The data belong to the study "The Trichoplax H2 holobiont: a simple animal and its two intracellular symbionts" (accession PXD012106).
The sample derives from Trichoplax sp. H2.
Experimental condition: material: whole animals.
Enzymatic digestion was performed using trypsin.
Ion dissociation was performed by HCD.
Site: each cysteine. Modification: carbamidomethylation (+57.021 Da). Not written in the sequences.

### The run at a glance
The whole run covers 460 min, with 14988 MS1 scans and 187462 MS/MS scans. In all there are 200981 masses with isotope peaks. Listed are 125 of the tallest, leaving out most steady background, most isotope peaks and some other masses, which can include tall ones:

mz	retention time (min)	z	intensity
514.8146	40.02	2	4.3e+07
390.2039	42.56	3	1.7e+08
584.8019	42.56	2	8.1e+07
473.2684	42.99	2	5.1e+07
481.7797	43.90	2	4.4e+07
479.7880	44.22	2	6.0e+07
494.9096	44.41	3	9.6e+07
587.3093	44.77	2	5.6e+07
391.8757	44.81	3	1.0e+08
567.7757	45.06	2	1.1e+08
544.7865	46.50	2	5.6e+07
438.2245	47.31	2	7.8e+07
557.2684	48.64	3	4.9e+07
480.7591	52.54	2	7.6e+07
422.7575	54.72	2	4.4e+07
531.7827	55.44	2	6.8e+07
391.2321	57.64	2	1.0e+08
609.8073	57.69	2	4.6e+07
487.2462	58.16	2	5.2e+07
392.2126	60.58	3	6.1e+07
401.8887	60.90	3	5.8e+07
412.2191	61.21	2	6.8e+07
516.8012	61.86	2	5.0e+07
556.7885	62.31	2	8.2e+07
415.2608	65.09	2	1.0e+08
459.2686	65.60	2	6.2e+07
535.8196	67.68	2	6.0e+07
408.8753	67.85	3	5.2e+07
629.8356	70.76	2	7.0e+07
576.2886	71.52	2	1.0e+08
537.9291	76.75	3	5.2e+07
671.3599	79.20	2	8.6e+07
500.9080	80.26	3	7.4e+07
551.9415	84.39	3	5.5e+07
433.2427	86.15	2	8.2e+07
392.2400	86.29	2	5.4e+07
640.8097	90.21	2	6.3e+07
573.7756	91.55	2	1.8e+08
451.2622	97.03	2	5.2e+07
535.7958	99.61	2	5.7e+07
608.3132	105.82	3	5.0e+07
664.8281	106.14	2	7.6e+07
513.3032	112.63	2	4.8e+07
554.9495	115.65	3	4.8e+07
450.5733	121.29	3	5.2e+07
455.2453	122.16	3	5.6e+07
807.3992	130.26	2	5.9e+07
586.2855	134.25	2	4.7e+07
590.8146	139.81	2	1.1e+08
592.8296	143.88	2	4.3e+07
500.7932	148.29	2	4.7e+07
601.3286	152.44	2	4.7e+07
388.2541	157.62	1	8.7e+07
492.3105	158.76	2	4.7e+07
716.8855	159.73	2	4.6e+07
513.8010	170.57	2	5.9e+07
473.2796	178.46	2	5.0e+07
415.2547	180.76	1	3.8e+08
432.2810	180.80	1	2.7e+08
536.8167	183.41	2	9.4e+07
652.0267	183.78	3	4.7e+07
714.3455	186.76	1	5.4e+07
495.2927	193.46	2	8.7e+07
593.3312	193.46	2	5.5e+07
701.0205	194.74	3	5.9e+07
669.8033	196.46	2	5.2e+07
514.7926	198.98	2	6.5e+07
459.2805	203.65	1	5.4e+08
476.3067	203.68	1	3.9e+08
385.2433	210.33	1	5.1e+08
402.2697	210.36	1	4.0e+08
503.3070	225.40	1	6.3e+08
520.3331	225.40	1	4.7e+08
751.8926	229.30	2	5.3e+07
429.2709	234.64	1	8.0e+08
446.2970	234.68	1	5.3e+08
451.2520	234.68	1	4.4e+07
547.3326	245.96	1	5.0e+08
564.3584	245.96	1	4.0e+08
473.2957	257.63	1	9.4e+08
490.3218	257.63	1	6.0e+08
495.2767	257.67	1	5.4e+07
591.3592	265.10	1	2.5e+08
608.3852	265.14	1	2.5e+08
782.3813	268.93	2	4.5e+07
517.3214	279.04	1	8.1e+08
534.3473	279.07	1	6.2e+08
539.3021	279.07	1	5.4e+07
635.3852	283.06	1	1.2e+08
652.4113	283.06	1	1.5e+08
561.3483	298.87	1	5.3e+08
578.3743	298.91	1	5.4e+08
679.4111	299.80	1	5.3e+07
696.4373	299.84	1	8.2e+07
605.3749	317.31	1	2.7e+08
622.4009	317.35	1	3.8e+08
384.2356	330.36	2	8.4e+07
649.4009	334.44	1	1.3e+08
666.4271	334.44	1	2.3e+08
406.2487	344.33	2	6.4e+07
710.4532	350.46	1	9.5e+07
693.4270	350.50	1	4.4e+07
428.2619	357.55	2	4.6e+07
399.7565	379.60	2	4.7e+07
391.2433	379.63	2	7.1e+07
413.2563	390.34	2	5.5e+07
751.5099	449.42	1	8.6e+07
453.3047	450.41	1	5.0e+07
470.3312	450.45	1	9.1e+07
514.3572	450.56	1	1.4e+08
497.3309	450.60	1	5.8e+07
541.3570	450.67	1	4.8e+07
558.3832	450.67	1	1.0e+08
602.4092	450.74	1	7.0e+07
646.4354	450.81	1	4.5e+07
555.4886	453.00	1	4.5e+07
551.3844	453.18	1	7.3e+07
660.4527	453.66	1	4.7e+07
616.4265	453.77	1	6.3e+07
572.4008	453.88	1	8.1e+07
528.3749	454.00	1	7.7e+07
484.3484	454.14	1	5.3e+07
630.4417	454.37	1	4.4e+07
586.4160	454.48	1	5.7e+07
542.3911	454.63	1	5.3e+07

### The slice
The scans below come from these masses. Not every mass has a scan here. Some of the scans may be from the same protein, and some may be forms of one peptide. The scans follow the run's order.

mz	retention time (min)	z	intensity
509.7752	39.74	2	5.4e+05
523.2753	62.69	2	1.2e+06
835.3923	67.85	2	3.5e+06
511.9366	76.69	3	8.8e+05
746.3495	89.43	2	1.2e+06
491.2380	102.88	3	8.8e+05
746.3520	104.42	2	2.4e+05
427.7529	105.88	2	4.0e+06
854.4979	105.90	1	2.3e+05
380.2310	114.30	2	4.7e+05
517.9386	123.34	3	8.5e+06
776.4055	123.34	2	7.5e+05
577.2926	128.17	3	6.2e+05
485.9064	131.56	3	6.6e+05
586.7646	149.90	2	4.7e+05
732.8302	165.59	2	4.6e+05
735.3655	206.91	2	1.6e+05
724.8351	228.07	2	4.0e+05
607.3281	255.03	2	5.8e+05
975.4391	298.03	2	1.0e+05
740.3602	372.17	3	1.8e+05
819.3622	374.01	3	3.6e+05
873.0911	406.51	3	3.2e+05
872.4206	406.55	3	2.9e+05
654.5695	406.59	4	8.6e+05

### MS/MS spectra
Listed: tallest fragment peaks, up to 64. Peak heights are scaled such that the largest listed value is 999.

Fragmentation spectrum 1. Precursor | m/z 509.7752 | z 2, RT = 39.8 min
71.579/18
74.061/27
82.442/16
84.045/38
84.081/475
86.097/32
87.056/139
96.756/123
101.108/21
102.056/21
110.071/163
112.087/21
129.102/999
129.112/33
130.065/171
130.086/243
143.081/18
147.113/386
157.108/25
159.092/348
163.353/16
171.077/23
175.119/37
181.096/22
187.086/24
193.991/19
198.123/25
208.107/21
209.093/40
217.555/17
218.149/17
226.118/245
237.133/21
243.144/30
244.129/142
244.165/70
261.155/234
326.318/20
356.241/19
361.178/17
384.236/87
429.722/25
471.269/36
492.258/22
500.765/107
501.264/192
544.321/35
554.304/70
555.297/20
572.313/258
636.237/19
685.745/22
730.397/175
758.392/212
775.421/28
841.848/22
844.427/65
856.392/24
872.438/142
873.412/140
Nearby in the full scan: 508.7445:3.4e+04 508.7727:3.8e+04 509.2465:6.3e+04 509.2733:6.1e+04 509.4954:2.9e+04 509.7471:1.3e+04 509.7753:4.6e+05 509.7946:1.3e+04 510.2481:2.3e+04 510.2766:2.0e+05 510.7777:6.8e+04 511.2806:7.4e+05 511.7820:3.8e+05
Candidates:
- RQVSTWNK (confidence 0.99)
Protein: Acyl-CoA dehydrogenase family member 11 (TRIADDRAFT_22230, B3RRY6, Trichoplax adhaerens)
Marked peaks: {"74.061": "immonium T", "84.045": "immonium Q-NH3", "84.081": "immonium K-NH3", "87.056": "immonium N", "101.108": "immonium K", "112.087": "immonium R-NH3", "129.102": "y1-H2O", "129.112": "a1", "130.086": "y1-NH3", "147.113": "y1", "159.092": "immonium W", "243.144": "y2-H2O", "244.129": "y2-NH3", "261.155": "y2", "356.241": "a3", "384.236": "b3", "471.269": "b4", "500.765": "precursor-H2O(2+)", "501.264": "precursor-NH3(2+)", "544.321": "a5", "554.304": "b5-H2O", "572.313": "b5", "730.397": "a6", "758.392": "b6", "844.427": "y7-H2O", "872.438": "b7"}

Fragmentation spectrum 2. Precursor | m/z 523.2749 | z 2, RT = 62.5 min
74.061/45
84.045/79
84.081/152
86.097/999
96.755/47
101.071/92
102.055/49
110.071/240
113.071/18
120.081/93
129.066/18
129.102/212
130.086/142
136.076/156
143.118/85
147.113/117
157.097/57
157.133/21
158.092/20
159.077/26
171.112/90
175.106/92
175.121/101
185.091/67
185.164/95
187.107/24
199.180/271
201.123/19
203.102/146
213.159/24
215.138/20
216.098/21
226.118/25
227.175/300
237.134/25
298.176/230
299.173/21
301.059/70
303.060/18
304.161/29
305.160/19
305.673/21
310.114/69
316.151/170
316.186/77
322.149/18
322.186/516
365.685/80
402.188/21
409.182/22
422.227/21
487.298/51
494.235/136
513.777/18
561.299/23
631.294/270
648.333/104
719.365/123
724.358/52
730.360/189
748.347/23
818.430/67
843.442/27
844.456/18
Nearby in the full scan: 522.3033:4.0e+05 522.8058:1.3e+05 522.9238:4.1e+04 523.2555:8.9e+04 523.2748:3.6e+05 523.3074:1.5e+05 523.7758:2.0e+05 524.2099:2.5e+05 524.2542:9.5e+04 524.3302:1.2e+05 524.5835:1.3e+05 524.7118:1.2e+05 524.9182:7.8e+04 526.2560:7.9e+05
Candidates:
- TTIVHGDFR (confidence 0.99)
Protein: Acyl-CoA dehydrogenase family member 11 (TRIADDRAFT_22230, B3RRY6, Trichoplax adhaerens)
Marked peaks: {"74.061": "a1", "86.097": "immonium L/I", "110.071": "immonium H", "120.081": "immonium F", "158.092": "y1-NH3", "175.106": "a2", "175.121": "y1", "185.091": "b2-H2O", "185.164": "int IV-CO", "203.102": "b2", "213.159": "int IV", "215.138": "int TI", "237.134": "int VH", "298.176": "b3-H2O", "305.160": "y2-NH3", "310.114": "int HGD", "316.151": "y5(2+)", "316.186": "b3", "322.186": "y2", "365.685": "y6(2+)", "409.182": "int VHGD", "422.227": "y7(2+)", "494.235": "y4", "631.294": "y5", "724.358": "b7", "730.360": "y6", "843.442": "y7"}

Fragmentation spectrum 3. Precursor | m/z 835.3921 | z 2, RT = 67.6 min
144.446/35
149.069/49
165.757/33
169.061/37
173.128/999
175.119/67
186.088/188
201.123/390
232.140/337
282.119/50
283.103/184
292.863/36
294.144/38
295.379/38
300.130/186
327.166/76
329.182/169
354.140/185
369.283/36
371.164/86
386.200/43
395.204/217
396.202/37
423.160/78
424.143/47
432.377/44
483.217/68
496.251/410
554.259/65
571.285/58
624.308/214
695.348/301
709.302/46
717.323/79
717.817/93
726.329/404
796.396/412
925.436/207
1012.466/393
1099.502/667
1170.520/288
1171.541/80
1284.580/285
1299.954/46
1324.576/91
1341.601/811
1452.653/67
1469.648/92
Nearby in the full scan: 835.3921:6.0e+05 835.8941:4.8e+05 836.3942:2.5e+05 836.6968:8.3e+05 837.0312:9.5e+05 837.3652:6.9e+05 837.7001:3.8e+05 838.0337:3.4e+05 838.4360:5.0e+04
Candidates:
- SIQGNASSETAQTYGR (confidence 0.99)
Protein: Acyl-CoA dehydrogenase family member 11 (TRIADDRAFT_22230, B3RRY6, Trichoplax adhaerens)
Marked peaks: {"173.128": "a2", "175.119": "y1", "186.088": "int QG", "201.123": "b2", "232.140": "y2", "300.130": "int QGN", "329.182": "b3", "371.164": "int QGNA", "386.200": "b4", "395.204": "y3", "483.217": "b5-NH3", "496.251": "y4", "554.259": "b6-NH3", "571.285": "b6", "624.308": "y5", "695.348": "y6", "726.329": "y14-H2O(2+)", "796.396": "y7", "925.436": "y8", "1012.466": "y9", "1099.502": "y10", "1170.520": "y11", "1284.580": "y12", "1324.576": "y13-NH3", "1341.601": "y13", "1452.653": "y14-NH3", "1469.648": "y14"}

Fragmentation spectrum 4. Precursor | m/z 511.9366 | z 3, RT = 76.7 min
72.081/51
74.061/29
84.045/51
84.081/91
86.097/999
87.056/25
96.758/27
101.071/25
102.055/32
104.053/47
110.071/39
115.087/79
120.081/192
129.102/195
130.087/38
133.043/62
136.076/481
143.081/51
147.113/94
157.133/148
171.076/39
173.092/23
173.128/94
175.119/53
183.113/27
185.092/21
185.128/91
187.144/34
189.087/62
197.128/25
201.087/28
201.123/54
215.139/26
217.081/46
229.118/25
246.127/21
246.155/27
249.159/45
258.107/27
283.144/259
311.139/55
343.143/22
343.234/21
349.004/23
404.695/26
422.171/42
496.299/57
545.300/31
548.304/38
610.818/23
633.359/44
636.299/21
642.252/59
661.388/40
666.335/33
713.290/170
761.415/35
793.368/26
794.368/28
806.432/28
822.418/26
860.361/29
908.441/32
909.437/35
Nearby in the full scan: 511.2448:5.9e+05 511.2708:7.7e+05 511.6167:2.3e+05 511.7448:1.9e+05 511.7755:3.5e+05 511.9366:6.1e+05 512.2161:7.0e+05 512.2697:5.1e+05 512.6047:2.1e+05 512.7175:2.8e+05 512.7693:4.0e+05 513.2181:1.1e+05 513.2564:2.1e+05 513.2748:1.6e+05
Candidates:
- LAEMNTIQHHIAR (confidence 0.99)
Protein: Acyl-CoA dehydrogenase family member 11 (TRIADDRAFT_22230, B3RRY6, Trichoplax adhaerens)
Marked peaks: {"74.061": "immonium T", "84.045": "immonium E-H2O", "86.097": "immonium L/I", "87.056": "immonium N", "101.071": "immonium Q", "102.055": "immonium E", "104.053": "immonium M", "110.071": "immonium H", "157.133": "a2", "175.119": "y1", "185.128": "b2", "246.155": "y2", "496.299": "y4", "545.300": "y9(2+)", "610.818": "y10(2+)", "633.359": "y5", "666.335": "y11-H2O(2+)", "761.415": "y6"}
Another precursor seems to contribute: YFAGYCDK (2+), giving y1 147.113, b2 311.139, y3 422.171, y5 642.252, y6 713.290, y7 860.361

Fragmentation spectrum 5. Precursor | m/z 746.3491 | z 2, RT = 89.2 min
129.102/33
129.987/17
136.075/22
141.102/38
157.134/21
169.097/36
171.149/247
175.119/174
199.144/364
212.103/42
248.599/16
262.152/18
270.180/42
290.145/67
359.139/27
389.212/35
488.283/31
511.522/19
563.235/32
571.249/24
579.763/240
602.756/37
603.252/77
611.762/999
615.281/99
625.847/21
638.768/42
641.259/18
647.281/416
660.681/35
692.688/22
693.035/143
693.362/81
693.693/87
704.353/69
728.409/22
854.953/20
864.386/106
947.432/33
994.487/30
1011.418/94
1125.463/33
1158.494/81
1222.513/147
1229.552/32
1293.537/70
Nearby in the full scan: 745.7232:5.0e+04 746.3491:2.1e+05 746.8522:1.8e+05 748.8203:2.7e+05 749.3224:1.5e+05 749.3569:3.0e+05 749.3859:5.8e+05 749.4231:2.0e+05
Candidates:
- VVAPNM[Oxidation]CSEVVDR (confidence 0.99)
Protein: Acyl-CoA dehydrogenase family member 11 (TRIADDRAFT_22230, B3RRY6, Trichoplax adhaerens)
Marked peaks: {"141.102": "int AP-CO", "169.097": "int AP", "171.149": "a2", "175.119": "y1", "199.144": "b2", "212.103": "int PN", "270.180": "b3", "290.145": "y2", "359.139": "int PNM[Oxidation]", "389.212": "y3", "488.283": "y4", "563.235": "y9(2+)", "579.763": "y10-CH4SO(2+)", "602.756": "y10-H2O(2+)", "603.252": "y10-NH3(2+)", "611.762": "y10(2+)", "615.281": "y11-CH4SO(2+)", "638.768": "y11-NH3(2+)", "647.281": "y11(2+)", "704.353": "y6", "864.386": "y7", "1011.418": "y8", "1125.463": "y9", "1222.513": "y10", "1229.552": "y11-CH4SO", "1293.537": "y11"}

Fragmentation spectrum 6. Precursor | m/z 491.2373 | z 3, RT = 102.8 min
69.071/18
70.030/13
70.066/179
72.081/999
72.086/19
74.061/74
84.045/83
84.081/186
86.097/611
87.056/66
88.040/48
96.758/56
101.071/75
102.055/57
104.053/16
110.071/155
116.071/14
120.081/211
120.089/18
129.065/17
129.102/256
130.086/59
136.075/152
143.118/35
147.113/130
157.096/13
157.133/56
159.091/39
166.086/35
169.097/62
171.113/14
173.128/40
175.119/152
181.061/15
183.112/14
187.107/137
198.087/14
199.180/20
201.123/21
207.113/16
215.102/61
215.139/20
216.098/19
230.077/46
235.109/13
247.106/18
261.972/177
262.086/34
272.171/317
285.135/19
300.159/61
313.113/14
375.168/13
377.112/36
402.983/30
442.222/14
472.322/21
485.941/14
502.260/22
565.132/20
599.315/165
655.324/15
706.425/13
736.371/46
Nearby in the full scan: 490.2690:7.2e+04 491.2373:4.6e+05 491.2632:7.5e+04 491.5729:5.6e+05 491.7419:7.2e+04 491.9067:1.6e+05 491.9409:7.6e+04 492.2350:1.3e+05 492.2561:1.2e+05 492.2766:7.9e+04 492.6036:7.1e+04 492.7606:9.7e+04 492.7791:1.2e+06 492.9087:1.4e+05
Candidates:
- VDNM[Oxidation]IFHPTEPR (confidence 0.99)
Protein: Acyl-CoA dehydrogenase family member 11 (TRIADDRAFT_22230, B3RRY6, Trichoplax adhaerens)
Marked peaks: {"70.066": "immonium P", "72.081": "immonium V", "74.061": "immonium T", "84.045": "immonium E-H2O", "86.097": "immonium L/I", "87.056": "immonium N", "88.040": "immonium D", "102.055": "immonium E", "104.053": "immonium M", "110.071": "immonium H", "120.081": "immonium F", "175.119": "y1", "187.107": "a2", "215.102": "b2", "230.077": "int DN", "262.086": "int NM[Oxidation]", "272.171": "y2", "285.135": "int FH", "300.159": "y5(2+)", "375.168": "int NM[Oxidation]I", "377.112": "int DNM[Oxidation]", "442.222": "y7(2+)", "502.260": "y4", "599.315": "y5", "736.371": "y6"}

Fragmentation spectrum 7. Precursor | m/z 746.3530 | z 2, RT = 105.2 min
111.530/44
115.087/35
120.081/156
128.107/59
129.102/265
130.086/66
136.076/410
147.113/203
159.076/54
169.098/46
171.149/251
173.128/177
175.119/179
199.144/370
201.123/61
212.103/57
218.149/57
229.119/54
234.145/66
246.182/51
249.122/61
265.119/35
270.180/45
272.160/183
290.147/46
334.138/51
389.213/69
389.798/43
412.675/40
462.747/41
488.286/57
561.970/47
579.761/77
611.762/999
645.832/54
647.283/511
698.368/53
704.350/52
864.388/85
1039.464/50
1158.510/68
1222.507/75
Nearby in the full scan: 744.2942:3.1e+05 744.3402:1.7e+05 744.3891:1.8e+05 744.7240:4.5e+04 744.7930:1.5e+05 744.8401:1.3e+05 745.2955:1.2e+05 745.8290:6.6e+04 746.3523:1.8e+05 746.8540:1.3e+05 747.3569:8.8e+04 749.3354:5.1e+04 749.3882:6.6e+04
The same precursor as scan 5, but 16 min later. Shared peaks include that scan's y2, y3, y4, y6, y7, y10, y10(2+) and y11(2+).
Candidates:
- VVAPNM[Oxidation]CSEVVDR (confidence 0.99)
Protein: Acyl-CoA dehydrogenase family member 11 (TRIADDRAFT_22230, B3RRY6, Trichoplax adhaerens)
Marked peaks: {"169.098": "int AP", "171.149": "a2", "175.119": "y1", "199.144": "b2", "201.123": "int EV-CO", "212.103": "int PN", "229.119": "int EV", "270.180": "b3", "290.147": "y2", "389.213": "y3", "488.286": "y4", "579.761": "y10-CH4SO(2+)", "611.762": "y10(2+)", "647.283": "y11(2+)", "704.350": "y6", "864.388": "y7", "1222.507": "y10"}

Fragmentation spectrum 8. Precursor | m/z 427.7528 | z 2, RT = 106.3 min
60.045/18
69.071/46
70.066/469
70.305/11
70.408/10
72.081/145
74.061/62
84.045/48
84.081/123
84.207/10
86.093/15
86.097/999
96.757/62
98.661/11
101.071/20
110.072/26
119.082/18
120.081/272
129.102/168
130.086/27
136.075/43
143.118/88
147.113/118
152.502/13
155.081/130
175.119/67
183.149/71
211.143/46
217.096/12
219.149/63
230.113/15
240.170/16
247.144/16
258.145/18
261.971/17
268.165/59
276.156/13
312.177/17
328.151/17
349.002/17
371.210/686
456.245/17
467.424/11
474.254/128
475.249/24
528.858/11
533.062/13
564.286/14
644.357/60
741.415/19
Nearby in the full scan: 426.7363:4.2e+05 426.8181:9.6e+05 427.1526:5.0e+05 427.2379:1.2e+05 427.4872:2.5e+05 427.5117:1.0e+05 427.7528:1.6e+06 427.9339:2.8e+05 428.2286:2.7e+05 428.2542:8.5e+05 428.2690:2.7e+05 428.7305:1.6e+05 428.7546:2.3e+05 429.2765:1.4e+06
Candidates:
- IPGIPTEK (confidence 0.99)
Protein: Acyl-CoA dehydrogenase family member 11 (TRIADDRAFT_22230, B3RRY6, Trichoplax adhaerens)
Marked peaks: {"70.066": "immonium P", "74.061": "immonium T", "84.045": "immonium E-H2O", "84.081": "immonium K-NH3", "86.097": "immonium L/I", "129.102": "y1-H2O", "130.086": "y1-NH3", "147.113": "y1", "155.081": "int PG", "183.149": "a2", "211.143": "b2", "240.170": "a3", "258.145": "y2-H2O", "268.165": "b3", "276.156": "y2", "328.151": "int PTE", "371.210": "y7(2+)", "456.245": "y4-H2O", "474.254": "y4", "644.357": "y6", "741.415": "y7"}

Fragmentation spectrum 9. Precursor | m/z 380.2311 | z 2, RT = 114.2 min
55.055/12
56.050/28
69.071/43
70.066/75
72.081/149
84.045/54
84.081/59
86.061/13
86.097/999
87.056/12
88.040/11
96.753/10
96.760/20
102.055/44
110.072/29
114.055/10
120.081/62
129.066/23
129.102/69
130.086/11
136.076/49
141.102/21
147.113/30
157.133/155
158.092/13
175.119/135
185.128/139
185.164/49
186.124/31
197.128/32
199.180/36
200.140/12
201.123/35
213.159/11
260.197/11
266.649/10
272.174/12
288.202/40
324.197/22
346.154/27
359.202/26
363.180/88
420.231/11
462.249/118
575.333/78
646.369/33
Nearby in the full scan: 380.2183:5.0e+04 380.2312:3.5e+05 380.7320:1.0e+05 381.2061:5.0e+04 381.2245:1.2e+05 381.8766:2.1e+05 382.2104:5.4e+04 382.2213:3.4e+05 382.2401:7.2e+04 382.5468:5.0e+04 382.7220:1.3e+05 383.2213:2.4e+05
Candidates:
- IAIVMGR (confidence 0.99)
Protein: Acyl-CoA dehydrogenase family member 11 (TRIADDRAFT_22230, B3RRY6, Trichoplax adhaerens)
Marked peaks: {"72.081": "immonium V", "86.097": "immonium L/I", "157.133": "a2", "158.092": "y1-NH3", "175.119": "y1", "185.128": "b2", "185.164": "int IV-CO", "213.159": "int IV", "346.154": "y3-NH3", "363.180": "y3", "462.249": "y4", "575.333": "y5", "646.369": "y6"}

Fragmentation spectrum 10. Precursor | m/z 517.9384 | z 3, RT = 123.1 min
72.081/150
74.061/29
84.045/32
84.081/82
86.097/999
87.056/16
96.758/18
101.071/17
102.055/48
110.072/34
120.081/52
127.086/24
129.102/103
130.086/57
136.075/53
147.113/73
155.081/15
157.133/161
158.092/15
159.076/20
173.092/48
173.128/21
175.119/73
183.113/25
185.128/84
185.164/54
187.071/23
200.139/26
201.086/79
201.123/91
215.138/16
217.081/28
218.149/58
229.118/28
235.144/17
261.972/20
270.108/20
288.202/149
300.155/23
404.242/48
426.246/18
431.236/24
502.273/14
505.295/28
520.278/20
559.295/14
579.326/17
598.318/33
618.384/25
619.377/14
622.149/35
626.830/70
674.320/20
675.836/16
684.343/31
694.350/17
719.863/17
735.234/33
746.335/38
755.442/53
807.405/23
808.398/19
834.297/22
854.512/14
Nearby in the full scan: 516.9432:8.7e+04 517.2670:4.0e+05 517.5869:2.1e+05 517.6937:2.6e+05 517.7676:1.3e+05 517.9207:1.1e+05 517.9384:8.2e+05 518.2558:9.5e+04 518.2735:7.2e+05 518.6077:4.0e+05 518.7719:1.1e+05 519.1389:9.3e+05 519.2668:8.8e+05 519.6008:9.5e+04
Candidates:
- IADGPDEVHLTSVAK (confidence 0.99)
Protein: Acyl-CoA dehydrogenase family member 11 (TRIADDRAFT_22230, B3RRY6, Trichoplax adhaerens)
Marked peaks: {"72.081": "immonium V", "74.061": "y1(2+)", "84.045": "immonium E-H2O", "84.081": "immonium K-NH3", "86.097": "immonium L/I", "102.055": "immonium E", "110.072": "immonium H", "127.086": "int GP-CO", "129.102": "y1-H2O", "130.086": "y1-NH3", "147.113": "y1", "155.081": "int GP", "157.133": "a2", "159.076": "int AD-CO", "185.128": "b2", "187.071": "int AD", "200.139": "y2-H2O", "201.123": "y2-NH3", "215.138": "int LT", "218.149": "y2", "229.118": "int EV", "270.108": "int DGP", "300.155": "b3", "505.295": "y5", "598.318": "y11(2+)", "618.384": "y6", "626.830": "y12(2+)", "675.836": "y13-NH3(2+)", "684.343": "y13(2+)", "694.350": "b14-H2O(2+)", "719.863": "y14(2+)", "755.442": "y7", "854.512": "y8"}

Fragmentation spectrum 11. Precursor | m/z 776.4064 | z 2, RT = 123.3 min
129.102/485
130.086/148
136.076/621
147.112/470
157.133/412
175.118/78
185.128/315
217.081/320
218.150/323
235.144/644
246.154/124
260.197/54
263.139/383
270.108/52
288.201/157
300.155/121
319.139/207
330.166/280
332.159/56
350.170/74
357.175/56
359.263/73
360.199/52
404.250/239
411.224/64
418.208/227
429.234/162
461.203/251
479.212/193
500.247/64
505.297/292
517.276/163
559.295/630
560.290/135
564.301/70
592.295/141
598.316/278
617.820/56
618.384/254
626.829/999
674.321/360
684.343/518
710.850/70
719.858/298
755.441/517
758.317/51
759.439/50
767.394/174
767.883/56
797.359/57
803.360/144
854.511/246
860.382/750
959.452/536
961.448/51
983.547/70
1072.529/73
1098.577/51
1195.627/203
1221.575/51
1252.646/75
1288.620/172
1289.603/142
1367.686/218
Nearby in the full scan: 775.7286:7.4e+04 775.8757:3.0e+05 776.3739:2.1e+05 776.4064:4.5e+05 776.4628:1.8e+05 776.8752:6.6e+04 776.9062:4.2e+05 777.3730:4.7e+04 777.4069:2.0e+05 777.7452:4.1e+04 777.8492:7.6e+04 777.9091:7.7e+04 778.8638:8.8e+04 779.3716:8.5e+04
The same neutral mass as scan 10, in a different charge state and at about the same time. Shared peaks include scan 10's y5, y6, y7, y8, y11(2+), y12(2+), y13(2+) and y14(2+).
Candidates:
- IADGPDEVHLTSVAK (confidence 0.99)
Protein: Acyl-CoA dehydrogenase family member 11 (TRIADDRAFT_22230, B3RRY6, Trichoplax adhaerens)
Marked peaks: {"129.102": "y1-H2O", "130.086": "y1-NH3", "147.112": "y1", "157.133": "a2", "185.128": "b2", "218.150": "y2", "270.108": "int DGP", "300.155": "b3", "357.175": "b4", "404.250": "y4", "505.297": "y5", "598.316": "y11(2+)", "617.820": "y12-H2O(2+)", "618.384": "y6", "626.829": "y12(2+)", "684.343": "y13(2+)", "710.850": "y14-H2O(2+)", "719.858": "y14(2+)", "755.441": "y7", "767.394": "precursor-H2O(2+)", "767.883": "precursor-NH3(2+)", "797.359": "b8", "854.511": "y8", "983.547": "y9", "1098.577": "y10", "1195.627": "y11", "1252.646": "y12", "1367.686": "y13"}

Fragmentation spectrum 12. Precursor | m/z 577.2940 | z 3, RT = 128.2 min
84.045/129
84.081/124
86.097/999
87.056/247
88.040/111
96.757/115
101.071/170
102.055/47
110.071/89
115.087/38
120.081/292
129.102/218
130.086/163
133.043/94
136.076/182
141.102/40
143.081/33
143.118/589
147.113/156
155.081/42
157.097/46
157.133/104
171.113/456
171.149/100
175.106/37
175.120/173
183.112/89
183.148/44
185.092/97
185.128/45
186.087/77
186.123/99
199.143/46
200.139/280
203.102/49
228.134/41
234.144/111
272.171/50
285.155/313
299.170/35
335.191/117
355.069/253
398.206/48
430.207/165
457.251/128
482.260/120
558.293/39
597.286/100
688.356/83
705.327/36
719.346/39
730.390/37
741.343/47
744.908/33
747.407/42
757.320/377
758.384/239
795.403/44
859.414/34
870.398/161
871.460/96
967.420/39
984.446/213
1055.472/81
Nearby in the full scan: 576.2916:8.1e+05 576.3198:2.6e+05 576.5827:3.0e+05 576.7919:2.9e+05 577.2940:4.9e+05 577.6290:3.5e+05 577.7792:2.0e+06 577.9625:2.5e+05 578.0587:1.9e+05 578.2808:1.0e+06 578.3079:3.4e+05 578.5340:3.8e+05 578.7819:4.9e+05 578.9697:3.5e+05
Candidates:
- IFRDPELPGM[Oxidation]TPGQR (confidence 0.90)
Protein: Acyl-CoA dehydrogenase family member 11 (TRIADDRAFT_22230, B3RRY6, Trichoplax adhaerens)
Marked peaks: {"84.045": "immonium E-H2O", "86.097": "immonium L/I", "88.040": "immonium D", "101.071": "immonium Q", "102.055": "immonium E", "120.081": "immonium F", "175.120": "y1", "398.206": "y8-CH4SO(2+)", "430.207": "y8(2+)", "457.251": "y4", "558.293": "y5", "705.327": "y6", "730.390": "a6", "741.343": "b6-NH3", "758.384": "b6", "859.414": "y8", "871.460": "b7"}
Another precursor seems to contribute: VANLCDFTSK (2+), giving y1 147.113, b2 171.113, y2 234.144, b3 285.155, y3 335.191, y4 482.260, y5 597.286, y6 757.320, y7 870.398, y8 984.446

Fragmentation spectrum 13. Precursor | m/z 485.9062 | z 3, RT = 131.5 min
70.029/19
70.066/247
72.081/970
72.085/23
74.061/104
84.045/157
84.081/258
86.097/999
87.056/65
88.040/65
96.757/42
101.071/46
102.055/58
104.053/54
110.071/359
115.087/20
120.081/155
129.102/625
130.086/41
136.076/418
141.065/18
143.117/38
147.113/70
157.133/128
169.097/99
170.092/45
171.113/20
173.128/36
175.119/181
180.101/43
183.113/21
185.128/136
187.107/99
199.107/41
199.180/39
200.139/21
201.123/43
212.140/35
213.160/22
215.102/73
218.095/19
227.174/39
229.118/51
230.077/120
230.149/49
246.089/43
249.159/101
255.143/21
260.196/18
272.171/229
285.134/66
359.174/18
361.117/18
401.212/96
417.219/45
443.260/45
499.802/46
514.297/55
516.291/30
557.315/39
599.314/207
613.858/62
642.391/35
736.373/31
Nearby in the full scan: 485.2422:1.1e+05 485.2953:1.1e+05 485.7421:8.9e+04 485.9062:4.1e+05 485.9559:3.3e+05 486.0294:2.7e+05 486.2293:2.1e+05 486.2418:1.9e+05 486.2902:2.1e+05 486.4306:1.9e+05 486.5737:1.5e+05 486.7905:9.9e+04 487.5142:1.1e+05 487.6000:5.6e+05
Against scan 6, the neutral mass is about 15.99 Da lighter. Shared peaks include scan 6's b2, y1, y2, y5 and y6.
Candidates:
- VDNMIFHPTEPR (confidence 0.99)
Protein: Acyl-CoA dehydrogenase family member 11 (TRIADDRAFT_22230, B3RRY6, Trichoplax adhaerens)
Marked peaks: {"70.066": "immonium P", "72.081": "immonium V", "74.061": "immonium T", "84.045": "immonium E-H2O", "86.097": "immonium L/I", "87.056": "immonium N", "88.040": "immonium D", "102.055": "immonium E", "104.053": "immonium M", "110.071": "immonium H", "120.081": "immonium F", "171.113": "int PT-CO", "175.119": "y1", "187.107": "a2", "199.107": "int PT", "215.102": "b2", "218.095": "int NM-CO", "230.077": "int DN", "246.089": "int NM", "255.143": "y2-NH3", "272.171": "y2", "285.134": "int FH", "359.174": "int NMI", "361.117": "int DNM", "401.212": "y3", "599.314": "y5", "736.373": "y6"}

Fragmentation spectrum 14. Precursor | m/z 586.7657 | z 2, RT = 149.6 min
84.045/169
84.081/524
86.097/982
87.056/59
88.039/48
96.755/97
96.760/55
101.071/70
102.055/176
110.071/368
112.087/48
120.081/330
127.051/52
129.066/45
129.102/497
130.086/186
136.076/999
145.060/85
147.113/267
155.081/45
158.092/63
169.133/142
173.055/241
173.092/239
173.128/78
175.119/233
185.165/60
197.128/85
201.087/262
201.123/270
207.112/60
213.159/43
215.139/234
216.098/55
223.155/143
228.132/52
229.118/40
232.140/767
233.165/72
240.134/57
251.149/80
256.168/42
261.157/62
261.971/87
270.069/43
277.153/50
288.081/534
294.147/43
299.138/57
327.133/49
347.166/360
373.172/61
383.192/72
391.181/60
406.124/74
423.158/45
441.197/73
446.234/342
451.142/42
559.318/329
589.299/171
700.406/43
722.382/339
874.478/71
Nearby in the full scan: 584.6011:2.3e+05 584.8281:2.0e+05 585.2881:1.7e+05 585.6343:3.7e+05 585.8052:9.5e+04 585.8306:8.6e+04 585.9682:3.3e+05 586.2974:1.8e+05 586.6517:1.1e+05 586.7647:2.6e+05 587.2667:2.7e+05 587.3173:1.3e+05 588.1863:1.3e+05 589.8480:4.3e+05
Candidates:
- DGDYYIVN[Deamidated]GR (confidence 0.99)
Protein: Acyl-CoA dehydrogenase family member 11 (TRIADDRAFT_22230, B3RRY6, Trichoplax adhaerens)
Marked peaks: {"86.097": "immonium L/I", "88.039": "a1", "112.087": "immonium R-NH3", "136.076": "immonium Y", "145.060": "a2", "158.092": "y1-NH3", "173.055": "b2", "175.119": "y1", "185.165": "int IV-CO", "213.159": "int IV", "232.140": "y2", "270.069": "b3-H2O", "277.153": "int YI", "288.081": "b3", "299.138": "int YY-CO", "327.133": "int YY", "347.166": "y3", "446.234": "y4", "451.142": "b4", "559.318": "y5", "722.382": "y6"}

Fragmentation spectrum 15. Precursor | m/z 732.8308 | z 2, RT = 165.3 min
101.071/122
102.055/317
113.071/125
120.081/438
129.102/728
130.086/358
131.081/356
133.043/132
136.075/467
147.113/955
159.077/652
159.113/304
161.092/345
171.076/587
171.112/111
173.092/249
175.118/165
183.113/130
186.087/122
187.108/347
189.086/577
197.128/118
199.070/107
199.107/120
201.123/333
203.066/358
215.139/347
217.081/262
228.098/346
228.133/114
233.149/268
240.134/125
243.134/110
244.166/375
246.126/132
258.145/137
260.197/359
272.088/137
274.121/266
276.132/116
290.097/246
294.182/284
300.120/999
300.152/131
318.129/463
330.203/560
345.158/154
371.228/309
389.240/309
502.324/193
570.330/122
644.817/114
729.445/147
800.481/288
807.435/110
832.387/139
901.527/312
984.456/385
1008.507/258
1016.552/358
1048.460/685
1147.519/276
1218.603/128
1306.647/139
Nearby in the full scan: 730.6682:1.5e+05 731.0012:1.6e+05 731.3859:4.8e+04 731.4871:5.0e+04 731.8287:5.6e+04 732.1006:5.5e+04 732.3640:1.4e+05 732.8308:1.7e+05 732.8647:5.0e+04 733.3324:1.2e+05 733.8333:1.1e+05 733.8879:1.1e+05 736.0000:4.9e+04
Candidates:
- TSEVSEM[Oxidation]DYLFK (confidence 0.99)
Protein: Acyl-CoA dehydrogenase family member 11 (TRIADDRAFT_22230, B3RRY6, Trichoplax adhaerens)
Marked peaks: {"102.055": "immonium E", "120.081": "immonium F", "129.102": "y1-H2O", "130.086": "y1-NH3", "136.075": "immonium Y", "147.113": "y1", "161.092": "a2", "171.076": "b2-H2O", "189.086": "b2", "294.182": "y2", "300.120": "b3-H2O", "318.129": "b3", "570.330": "y4", "832.387": "y6", "1048.460": "y8", "1147.519": "y9"}
Another precursor seems to contribute: ASSDSDTANLIELK (2+), giving b2 159.077, y2 260.197, y3 389.240, y4 502.324, y6 729.445, y7 800.481, y8 901.527

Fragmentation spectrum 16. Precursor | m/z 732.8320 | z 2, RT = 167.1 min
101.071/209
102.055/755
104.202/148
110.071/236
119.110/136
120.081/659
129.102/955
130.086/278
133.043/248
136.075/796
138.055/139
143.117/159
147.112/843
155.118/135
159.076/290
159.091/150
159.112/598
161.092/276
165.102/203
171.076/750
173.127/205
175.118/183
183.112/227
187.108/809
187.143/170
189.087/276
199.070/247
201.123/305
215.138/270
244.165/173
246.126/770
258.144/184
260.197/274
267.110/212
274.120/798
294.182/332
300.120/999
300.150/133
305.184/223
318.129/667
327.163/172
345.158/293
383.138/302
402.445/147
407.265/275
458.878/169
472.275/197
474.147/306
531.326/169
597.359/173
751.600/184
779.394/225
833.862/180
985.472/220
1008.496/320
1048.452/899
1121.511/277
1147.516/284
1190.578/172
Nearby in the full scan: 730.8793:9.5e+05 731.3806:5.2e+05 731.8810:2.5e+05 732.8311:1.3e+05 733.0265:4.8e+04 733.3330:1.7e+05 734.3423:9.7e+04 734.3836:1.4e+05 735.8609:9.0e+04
Same precursor as scan 15, but 2 min later. The peaks in common include that scan's b2, b3, y1, y2, y8 and y9.
Candidates:
- TSEVSEM[Oxidation]DYLFK (confidence 0.99)
Protein: Acyl-CoA dehydrogenase family member 11 (TRIADDRAFT_22230, B3RRY6, Trichoplax adhaerens)
Marked peaks: {"102.055": "immonium E", "120.081": "immonium F", "129.102": "y1-H2O", "130.086": "y1-NH3", "136.075": "immonium Y", "147.112": "y1", "161.092": "a2", "171.076": "b2-H2O", "189.087": "b2", "294.182": "y2", "300.120": "b3-H2O", "318.129": "b3", "407.265": "y3", "1048.452": "y8", "1147.516": "y9"}

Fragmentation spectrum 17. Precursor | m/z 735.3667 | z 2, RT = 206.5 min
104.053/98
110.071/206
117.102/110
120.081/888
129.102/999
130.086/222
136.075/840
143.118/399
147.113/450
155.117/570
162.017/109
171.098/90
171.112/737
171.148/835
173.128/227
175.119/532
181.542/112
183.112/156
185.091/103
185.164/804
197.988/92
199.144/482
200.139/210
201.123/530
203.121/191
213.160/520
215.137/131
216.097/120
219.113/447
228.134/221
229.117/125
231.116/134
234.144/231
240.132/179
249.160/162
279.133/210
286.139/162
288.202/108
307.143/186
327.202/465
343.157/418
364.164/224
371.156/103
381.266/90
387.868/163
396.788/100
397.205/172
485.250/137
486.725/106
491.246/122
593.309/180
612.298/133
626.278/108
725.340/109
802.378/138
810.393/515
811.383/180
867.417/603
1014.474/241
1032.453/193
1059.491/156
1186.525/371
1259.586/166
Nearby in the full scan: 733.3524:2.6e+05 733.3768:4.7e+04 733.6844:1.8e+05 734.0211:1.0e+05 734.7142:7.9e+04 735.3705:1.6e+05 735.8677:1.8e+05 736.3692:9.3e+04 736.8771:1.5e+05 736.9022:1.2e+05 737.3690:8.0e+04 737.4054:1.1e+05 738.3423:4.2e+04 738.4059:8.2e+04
Candidates:
- IGLGDFGPTTNYSK (confidence 0.99)
Protein: Acyl-CoA dehydrogenase family member 11 (TRIADDRAFT_22230, B3RRY6, Trichoplax adhaerens)
Marked peaks: {"120.081": "immonium F", "129.102": "y1-H2O", "130.086": "y1-NH3", "136.075": "immonium Y", "143.118": "a2", "147.113": "y1", "171.112": "b2", "228.134": "int GLG", "234.144": "y2", "286.139": "int LGD", "343.157": "int GLGD", "397.205": "y3", "612.298": "y5", "810.393": "y7", "867.417": "y8", "1014.474": "y9", "1186.525": "y11"}

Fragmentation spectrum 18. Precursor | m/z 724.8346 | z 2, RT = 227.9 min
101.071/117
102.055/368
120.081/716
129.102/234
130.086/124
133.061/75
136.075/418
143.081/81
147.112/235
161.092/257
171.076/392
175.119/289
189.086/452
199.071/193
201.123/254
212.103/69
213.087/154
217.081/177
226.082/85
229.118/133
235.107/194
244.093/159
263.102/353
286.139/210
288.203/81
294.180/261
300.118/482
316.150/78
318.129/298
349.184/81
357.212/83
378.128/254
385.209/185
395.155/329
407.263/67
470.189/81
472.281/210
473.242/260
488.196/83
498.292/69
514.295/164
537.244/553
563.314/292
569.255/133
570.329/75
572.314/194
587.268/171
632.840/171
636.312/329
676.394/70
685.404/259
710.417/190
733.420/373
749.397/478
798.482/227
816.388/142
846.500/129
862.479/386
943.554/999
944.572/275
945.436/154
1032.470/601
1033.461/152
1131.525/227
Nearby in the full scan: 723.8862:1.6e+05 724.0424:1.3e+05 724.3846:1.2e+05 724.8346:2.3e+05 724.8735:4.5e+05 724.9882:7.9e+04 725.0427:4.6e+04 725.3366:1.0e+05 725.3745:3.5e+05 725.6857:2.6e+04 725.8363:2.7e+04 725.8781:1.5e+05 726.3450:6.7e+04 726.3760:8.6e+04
Compared with scan 15, the neutral mass is about 15.99 Da lighter. Shared peaks include that scan's b2, b3, y1, y2 and y4. Shifted by that mass: scan 15's y6 to 816.388, y8 to 1032.470, y9 to 1131.525.
Candidates:
- TSEVSEMDYLFK (confidence 0.99)
Protein: Acyl-CoA dehydrogenase family member 11 (TRIADDRAFT_22230, B3RRY6, Trichoplax adhaerens)
Marked peaks: {"102.055": "immonium E", "120.081": "immonium F", "129.102": "y1-H2O", "130.086": "y1-NH3", "136.075": "immonium Y", "147.112": "y1", "161.092": "a2", "171.076": "b2-H2O", "189.086": "b2", "294.180": "y2", "300.118": "b3-H2O", "318.129": "b3", "407.263": "y3", "570.329": "y4", "816.388": "y6", "945.436": "y7", "1032.470": "y8", "1131.525": "y9"}
Another precursor seems to contribute: SDIGDVILVGGM[Oxidation]TR (2+), giving y1 175.119, b3 316.150, b5 488.196, y5 537.244, b6 587.268, y6 636.312, y7 749.397, y8 862.479

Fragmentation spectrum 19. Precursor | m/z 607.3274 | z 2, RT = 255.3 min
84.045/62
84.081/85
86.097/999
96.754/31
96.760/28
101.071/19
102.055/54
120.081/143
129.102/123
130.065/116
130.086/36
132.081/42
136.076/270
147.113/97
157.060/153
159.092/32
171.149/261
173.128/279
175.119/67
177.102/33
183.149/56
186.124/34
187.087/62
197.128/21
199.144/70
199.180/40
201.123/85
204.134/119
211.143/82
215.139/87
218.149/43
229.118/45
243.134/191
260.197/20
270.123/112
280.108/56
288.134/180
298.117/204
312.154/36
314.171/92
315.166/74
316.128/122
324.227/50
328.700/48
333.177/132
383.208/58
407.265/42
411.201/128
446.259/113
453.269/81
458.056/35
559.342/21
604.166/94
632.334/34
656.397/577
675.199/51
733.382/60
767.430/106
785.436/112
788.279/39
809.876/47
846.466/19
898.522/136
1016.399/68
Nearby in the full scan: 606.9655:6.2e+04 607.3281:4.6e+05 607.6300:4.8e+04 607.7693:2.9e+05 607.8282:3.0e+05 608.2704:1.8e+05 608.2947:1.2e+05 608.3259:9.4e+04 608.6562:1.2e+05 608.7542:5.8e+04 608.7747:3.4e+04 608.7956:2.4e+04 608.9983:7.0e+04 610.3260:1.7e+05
Candidates:
- EWLEPLLEGK (confidence 0.99)
Protein: Acyl-CoA dehydrogenase family member 11 (TRIADDRAFT_22230, B3RRY6, Trichoplax adhaerens)
Marked peaks: {"84.045": "immonium E-H2O", "84.081": "immonium K-NH3", "86.097": "immonium L/I", "102.055": "a1", "129.102": "y1-H2O", "130.086": "y1-NH3", "147.113": "y1", "159.092": "immonium W", "183.149": "int PL-CO", "186.124": "y2-H2O", "204.134": "y2", "211.143": "int PL", "215.139": "int LE-CO", "243.134": "int LE", "288.134": "a2", "298.117": "b2-H2O", "315.166": "y3-H2O", "316.128": "b2", "324.227": "int PLL", "328.700": "y6(2+)", "333.177": "y3", "411.201": "b3-H2O", "446.259": "y4", "453.269": "int LEPL", "559.342": "y5", "656.397": "y6", "767.430": "y7-H2O", "785.436": "y7", "898.522": "y8"}

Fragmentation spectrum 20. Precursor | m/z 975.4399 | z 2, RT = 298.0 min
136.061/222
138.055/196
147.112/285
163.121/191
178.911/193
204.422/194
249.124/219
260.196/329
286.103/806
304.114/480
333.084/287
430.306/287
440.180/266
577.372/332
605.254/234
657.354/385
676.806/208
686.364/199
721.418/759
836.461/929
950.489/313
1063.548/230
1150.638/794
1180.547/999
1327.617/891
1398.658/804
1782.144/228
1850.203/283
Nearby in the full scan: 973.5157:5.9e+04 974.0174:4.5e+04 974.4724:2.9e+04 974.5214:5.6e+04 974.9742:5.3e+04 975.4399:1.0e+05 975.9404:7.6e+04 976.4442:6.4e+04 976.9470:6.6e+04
Candidates:
- SSEFTAFDDNN[Deamidated]GSFGILK (confidence 0.95)
Protein: Acyl-CoA dehydrogenase family member 11 (TRIADDRAFT_22230, B3RRY6, Trichoplax adhaerens)
Marked peaks: {"147.112": "y1", "249.124": "int FT", "260.196": "y2", "286.103": "b3-H2O", "304.114": "b3", "430.306": "y4", "577.372": "y5", "605.254": "b6-H2O", "721.418": "y7", "836.461": "y8", "950.489": "y9", "1180.547": "y11", "1327.617": "y12", "1398.658": "y13"}

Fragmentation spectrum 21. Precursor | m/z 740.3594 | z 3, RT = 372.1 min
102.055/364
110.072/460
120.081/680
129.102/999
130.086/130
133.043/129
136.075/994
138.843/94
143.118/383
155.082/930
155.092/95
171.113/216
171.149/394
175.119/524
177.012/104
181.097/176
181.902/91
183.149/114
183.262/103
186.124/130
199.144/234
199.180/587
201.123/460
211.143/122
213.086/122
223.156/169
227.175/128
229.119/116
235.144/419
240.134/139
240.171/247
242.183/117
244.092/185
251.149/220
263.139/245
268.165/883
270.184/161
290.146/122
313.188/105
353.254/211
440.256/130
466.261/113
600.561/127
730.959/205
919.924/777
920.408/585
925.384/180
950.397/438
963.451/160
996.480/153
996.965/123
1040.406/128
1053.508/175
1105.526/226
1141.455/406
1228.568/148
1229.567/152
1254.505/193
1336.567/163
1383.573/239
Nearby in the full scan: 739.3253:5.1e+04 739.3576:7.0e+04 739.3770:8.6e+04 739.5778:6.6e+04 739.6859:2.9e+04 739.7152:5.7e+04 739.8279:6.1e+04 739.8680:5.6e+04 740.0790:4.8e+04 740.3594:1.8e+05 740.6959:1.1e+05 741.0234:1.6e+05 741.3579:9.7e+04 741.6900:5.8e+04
Relative to scan 8, this peptide measures about 1364.57 Da heavier. Recurring here: scan 8's b2 and b3. Moved by the same mass, divided by the ion's charge: that scan's y7(2+) to 1053.508 (y17(2+) here).
Candidates:
- IPGIPTEKELTDTYCYYR (confidence 0.99)
Protein: Acyl-CoA dehydrogenase family member 11 (TRIADDRAFT_22230, B3RRY6, Trichoplax adhaerens)
Marked peaks: {"102.055": "immonium E", "133.043": "immonium C(cam)", "136.075": "immonium Y", "175.119": "y1", "183.149": "a2", "211.143": "b2", "240.171": "a3", "268.165": "b3", "466.261": "int PGIPT", "919.924": "y14(2+)", "925.384": "y6", "1040.406": "y7", "1053.508": "y17(2+)", "1141.455": "y8", "1383.573": "y10"}

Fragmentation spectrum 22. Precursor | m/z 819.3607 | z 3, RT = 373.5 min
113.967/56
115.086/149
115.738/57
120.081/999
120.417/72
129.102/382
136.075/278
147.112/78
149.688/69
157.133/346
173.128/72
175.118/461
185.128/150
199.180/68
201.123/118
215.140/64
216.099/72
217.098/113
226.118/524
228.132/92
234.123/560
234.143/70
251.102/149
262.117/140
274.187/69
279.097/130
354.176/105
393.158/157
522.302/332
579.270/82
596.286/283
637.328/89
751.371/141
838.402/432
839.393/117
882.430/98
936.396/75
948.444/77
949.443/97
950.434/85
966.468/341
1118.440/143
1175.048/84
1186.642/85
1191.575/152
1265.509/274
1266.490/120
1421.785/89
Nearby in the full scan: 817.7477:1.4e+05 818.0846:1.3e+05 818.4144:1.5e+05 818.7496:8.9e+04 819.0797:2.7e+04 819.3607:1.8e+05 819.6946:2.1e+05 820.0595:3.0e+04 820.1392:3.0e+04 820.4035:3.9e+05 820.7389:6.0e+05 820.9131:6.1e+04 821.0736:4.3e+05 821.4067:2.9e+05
Candidates:
- NFMMQHVDDFPQQSNDFTVR (confidence 0.99)
Protein: Acyl-CoA dehydrogenase family member 11 (TRIADDRAFT_22230, B3RRY6, Trichoplax adhaerens)
Marked peaks: {"120.081": "immonium F", "173.128": "int TV-CO", "175.118": "y1", "201.123": "int TV", "216.099": "int QS", "226.118": "int PQ", "234.123": "a2", "262.117": "b2", "274.187": "y2", "354.176": "int PQQ", "393.158": "b3", "522.302": "y4", "596.286": "y10(2+)", "637.328": "y5", "751.371": "y6", "838.402": "y7", "948.444": "y8-H2O", "949.443": "y8-NH3", "966.468": "y8", "1118.440": "b9", "1191.575": "y10", "1265.509": "b10"}

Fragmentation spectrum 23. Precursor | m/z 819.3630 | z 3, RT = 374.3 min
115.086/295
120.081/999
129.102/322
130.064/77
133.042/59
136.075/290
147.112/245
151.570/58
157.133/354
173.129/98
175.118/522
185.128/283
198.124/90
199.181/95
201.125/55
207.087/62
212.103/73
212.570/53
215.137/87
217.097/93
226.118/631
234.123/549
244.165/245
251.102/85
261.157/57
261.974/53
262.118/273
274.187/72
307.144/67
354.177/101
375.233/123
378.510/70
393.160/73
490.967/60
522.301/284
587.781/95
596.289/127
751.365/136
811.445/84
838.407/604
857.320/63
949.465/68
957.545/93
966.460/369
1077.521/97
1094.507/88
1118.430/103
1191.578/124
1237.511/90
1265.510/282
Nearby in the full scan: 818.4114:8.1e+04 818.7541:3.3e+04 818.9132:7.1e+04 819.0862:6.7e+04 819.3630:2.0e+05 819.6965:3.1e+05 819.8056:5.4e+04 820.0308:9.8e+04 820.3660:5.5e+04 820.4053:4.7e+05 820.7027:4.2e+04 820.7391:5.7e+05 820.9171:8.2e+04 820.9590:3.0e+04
Same precursor as scan 22. Shared peaks include scan 22's y1, y2, y4, y6, y7, y8, y10 and y10(2+).
Candidates:
- NFMMQHVDDFPQQSNDFTVR (confidence 0.99)
Protein: Acyl-CoA dehydrogenase family member 11 (TRIADDRAFT_22230, B3RRY6, Trichoplax adhaerens)
Marked peaks: {"120.081": "immonium F", "175.118": "y1", "198.124": "int PQ-CO", "226.118": "int PQ", "234.123": "a2", "262.118": "b2", "274.187": "y2", "354.177": "int PQQ", "375.233": "y3", "393.160": "b3", "522.301": "y4", "587.781": "y10-NH3(2+)", "596.289": "y10(2+)", "751.365": "y6", "838.407": "y7", "966.460": "y8", "1094.507": "y9", "1118.430": "b9", "1191.578": "y10", "1237.511": "a10", "1265.510": "b10"}

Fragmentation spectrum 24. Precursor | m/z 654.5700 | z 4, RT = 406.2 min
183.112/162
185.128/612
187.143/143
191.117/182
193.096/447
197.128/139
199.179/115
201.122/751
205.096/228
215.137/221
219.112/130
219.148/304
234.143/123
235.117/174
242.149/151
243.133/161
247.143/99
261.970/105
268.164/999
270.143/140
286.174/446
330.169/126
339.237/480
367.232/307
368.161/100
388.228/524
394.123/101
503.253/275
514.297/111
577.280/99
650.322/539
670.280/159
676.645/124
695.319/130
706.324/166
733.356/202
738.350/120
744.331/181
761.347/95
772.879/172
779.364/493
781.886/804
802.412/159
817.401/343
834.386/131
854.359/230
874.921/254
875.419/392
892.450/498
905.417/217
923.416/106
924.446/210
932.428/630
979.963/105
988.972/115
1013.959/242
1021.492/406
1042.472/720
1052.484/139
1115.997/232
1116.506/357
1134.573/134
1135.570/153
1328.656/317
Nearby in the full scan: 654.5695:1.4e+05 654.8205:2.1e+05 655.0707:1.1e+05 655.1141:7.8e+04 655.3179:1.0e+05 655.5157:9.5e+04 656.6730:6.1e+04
Candidates:
- ALTVFGYDDAPHGHLEIEFDNVR (confidence 0.99)
Protein: Acyl-CoA dehydrogenase family member 11 (TRIADDRAFT_22230, B3RRY6, Trichoplax adhaerens)
Marked peaks: {"183.112": "int TV-H2O", "185.128": "b2", "187.143": "int LT-CO", "197.128": "int LT-H2O", "201.122": "int TV", "205.096": "int FG", "215.137": "int LT", "219.148": "int VF-CO", "235.117": "int PH", "243.133": "int LE", "247.143": "int VF", "268.164": "b3-H2O", "286.174": "b3", "367.232": "b4-H2O", "368.161": "int FGY", "388.228": "y3", "394.123": "int YDD", "503.253": "y4", "514.297": "b5-H2O", "650.322": "y5", "695.319": "y18(3+)", "733.356": "y12(2+)", "744.331": "y19(3+)", "761.347": "y6-H2O", "772.879": "y13-H2O(2+)", "779.364": "y6", "781.886": "y13(2+)", "817.401": "y14(2+)", "874.921": "y15(2+)", "875.419": "y7-NH3", "892.450": "y7", "923.416": "y16-H2O(2+)", "932.428": "y16(2+)", "1013.959": "y17(2+)", "1021.492": "y8", "1042.472": "y18(2+)", "1115.997": "y19(2+)", "1116.506": "y19(2+) iso1", "1134.573": "y9", "1135.570": "y9 iso1", "1328.656": "y11"}

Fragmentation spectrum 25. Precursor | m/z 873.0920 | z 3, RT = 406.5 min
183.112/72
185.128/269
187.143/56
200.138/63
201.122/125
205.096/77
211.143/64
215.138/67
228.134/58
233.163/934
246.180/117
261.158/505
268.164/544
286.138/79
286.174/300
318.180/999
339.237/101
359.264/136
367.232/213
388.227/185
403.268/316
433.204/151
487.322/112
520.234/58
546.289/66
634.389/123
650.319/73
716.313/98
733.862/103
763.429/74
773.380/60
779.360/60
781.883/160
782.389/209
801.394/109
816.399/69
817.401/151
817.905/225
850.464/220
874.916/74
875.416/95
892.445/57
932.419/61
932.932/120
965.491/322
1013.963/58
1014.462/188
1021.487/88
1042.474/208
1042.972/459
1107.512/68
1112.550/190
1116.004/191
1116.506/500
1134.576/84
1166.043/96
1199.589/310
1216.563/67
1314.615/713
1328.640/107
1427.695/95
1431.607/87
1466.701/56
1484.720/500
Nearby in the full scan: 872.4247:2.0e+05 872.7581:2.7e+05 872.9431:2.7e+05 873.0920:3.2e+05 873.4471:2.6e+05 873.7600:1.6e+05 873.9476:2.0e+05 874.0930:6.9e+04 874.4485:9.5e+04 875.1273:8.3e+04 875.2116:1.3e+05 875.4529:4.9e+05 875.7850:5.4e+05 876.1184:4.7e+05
Candidates:
- ALTVFGYDDAPHGHLEIEFDNVR isolated at M+2 (confidence 0.99)
Protein: Acyl-CoA dehydrogenase family member 11 (TRIADDRAFT_22230, B3RRY6, Trichoplax adhaerens)
Marked peaks: {"185.128": "b2", "268.164": "b3-H2O", "286.174": "b3", "367.232": "b4-H2O", "388.227": "y3", "650.319": "y5", "773.380": "y13-NH3(2+)", "779.360": "y6", "781.883": "y13(2+)", "782.389": "y13(2+) iso1", "817.401": "y14(2+)", "817.905": "y14(2+) iso1", "874.916": "y15(2+)", "875.416": "y7-NH3", "892.445": "y7", "932.419": "y16(2+)", "1013.963": "y17(2+)", "1014.462": "y17(2+) iso1", "1021.487": "y8", "1042.474": "y18(2+)", "1042.972": "y18(2+) iso1", "1116.004": "y19(2+)", "1116.506": "y19(2+) iso1", "1134.576": "y9", "1328.640": "y11"}

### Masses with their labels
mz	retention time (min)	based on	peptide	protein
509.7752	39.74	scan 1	RQVSTWNK	Acyl-CoA dehydrogenase family member 11 (B3RRY6)
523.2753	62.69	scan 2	TTIVHGDFR	Acyl-CoA dehydrogenase family member 11 (B3RRY6)
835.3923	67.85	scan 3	SIQGNASSETAQTYGR	Acyl-CoA dehydrogenase family member 11 (B3RRY6)
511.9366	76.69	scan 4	LAEMNTIQHHIAR	Acyl-CoA dehydrogenase family member 11 (B3RRY6)
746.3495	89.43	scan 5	VVAPNM[Oxidation]CSEVVDR	Acyl-CoA dehydrogenase family member 11 (B3RRY6)
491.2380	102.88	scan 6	VDNM[Oxidation]IFHPTEPR	Acyl-CoA dehydrogenase family member 11 (B3RRY6)
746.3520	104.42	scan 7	VVAPNM[Oxidation]CSEVVDR	Acyl-CoA dehydrogenase family member 11 (B3RRY6)
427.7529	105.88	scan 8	IPGIPTEK	Acyl-CoA dehydrogenase family member 11 (B3RRY6)
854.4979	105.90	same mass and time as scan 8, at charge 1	IPGIPTEK	Acyl-CoA dehydrogenase family member 11 (B3RRY6)
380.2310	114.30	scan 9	IAIVMGR	Acyl-CoA dehydrogenase family member 11 (B3RRY6)
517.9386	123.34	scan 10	IADGPDEVHLTSVAK	Acyl-CoA dehydrogenase family member 11 (B3RRY6)
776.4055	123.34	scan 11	IADGPDEVHLTSVAK	Acyl-CoA dehydrogenase family member 11 (B3RRY6)
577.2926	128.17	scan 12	IFRDPELPGM[Oxidation]TPGQR	Acyl-CoA dehydrogenase family member 11 (B3RRY6)
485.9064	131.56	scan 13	VDNMIFHPTEPR	Acyl-CoA dehydrogenase family member 11 (B3RRY6)
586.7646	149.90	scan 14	DGDYYIVN[Deamidated]GR	Acyl-CoA dehydrogenase family member 11 (B3RRY6)
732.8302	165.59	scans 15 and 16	TSEVSEM[Oxidation]DYLFK	Acyl-CoA dehydrogenase family member 11 (B3RRY6)
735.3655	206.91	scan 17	IGLGDFGPTTNYSK	Acyl-CoA dehydrogenase family member 11 (B3RRY6)
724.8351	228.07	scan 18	TSEVSEMDYLFK	Acyl-CoA dehydrogenase family member 11 (B3RRY6)
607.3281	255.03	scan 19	EWLEPLLEGK	Acyl-CoA dehydrogenase family member 11 (B3RRY6)
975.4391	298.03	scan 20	SSEFTAFDDNN[Deamidated]GSFGILK	Acyl-CoA dehydrogenase family member 11 (B3RRY6)
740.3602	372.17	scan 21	IPGIPTEKELTDTYCYYR	Acyl-CoA dehydrogenase family member 11 (B3RRY6)
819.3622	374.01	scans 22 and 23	NFMMQHVDDFPQQSNDFTVR	Acyl-CoA dehydrogenase family member 11 (B3RRY6)
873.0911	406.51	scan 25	ALTVFGYDDAPHGHLEIEFDNVR isolated at M+2	Acyl-CoA dehydrogenase family member 11 (B3RRY6)
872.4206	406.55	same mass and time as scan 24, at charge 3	ALTVFGYDDAPHGHLEIEFDNVR	Acyl-CoA dehydrogenase family member 11 (B3RRY6)
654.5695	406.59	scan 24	ALTVFGYDDAPHGHLEIEFDNVR	Acyl-CoA dehydrogenase family member 11 (B3RRY6)

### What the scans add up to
- Scans 1, 2, 3, 4, 5, 6, 7, 8, 9, 10, 11, 12, 13, 14, 15, 16, 17, 18, 19, 20, 21, 22, 23, 24 and 25: 18 peptides of Acyl-CoA dehydrogenase family member 11 (TRIADDRAFT_22230, B3RRY6, Trichoplax adhaerens). These scans cover residues 22-41, 123-137, 159-180, 187-198, 211-231, 278-295, 326-341, 358-375, 488-497, 524-533, 547-553, 582-604, 661-673, 709-721 and 749-763 of its 774 residues.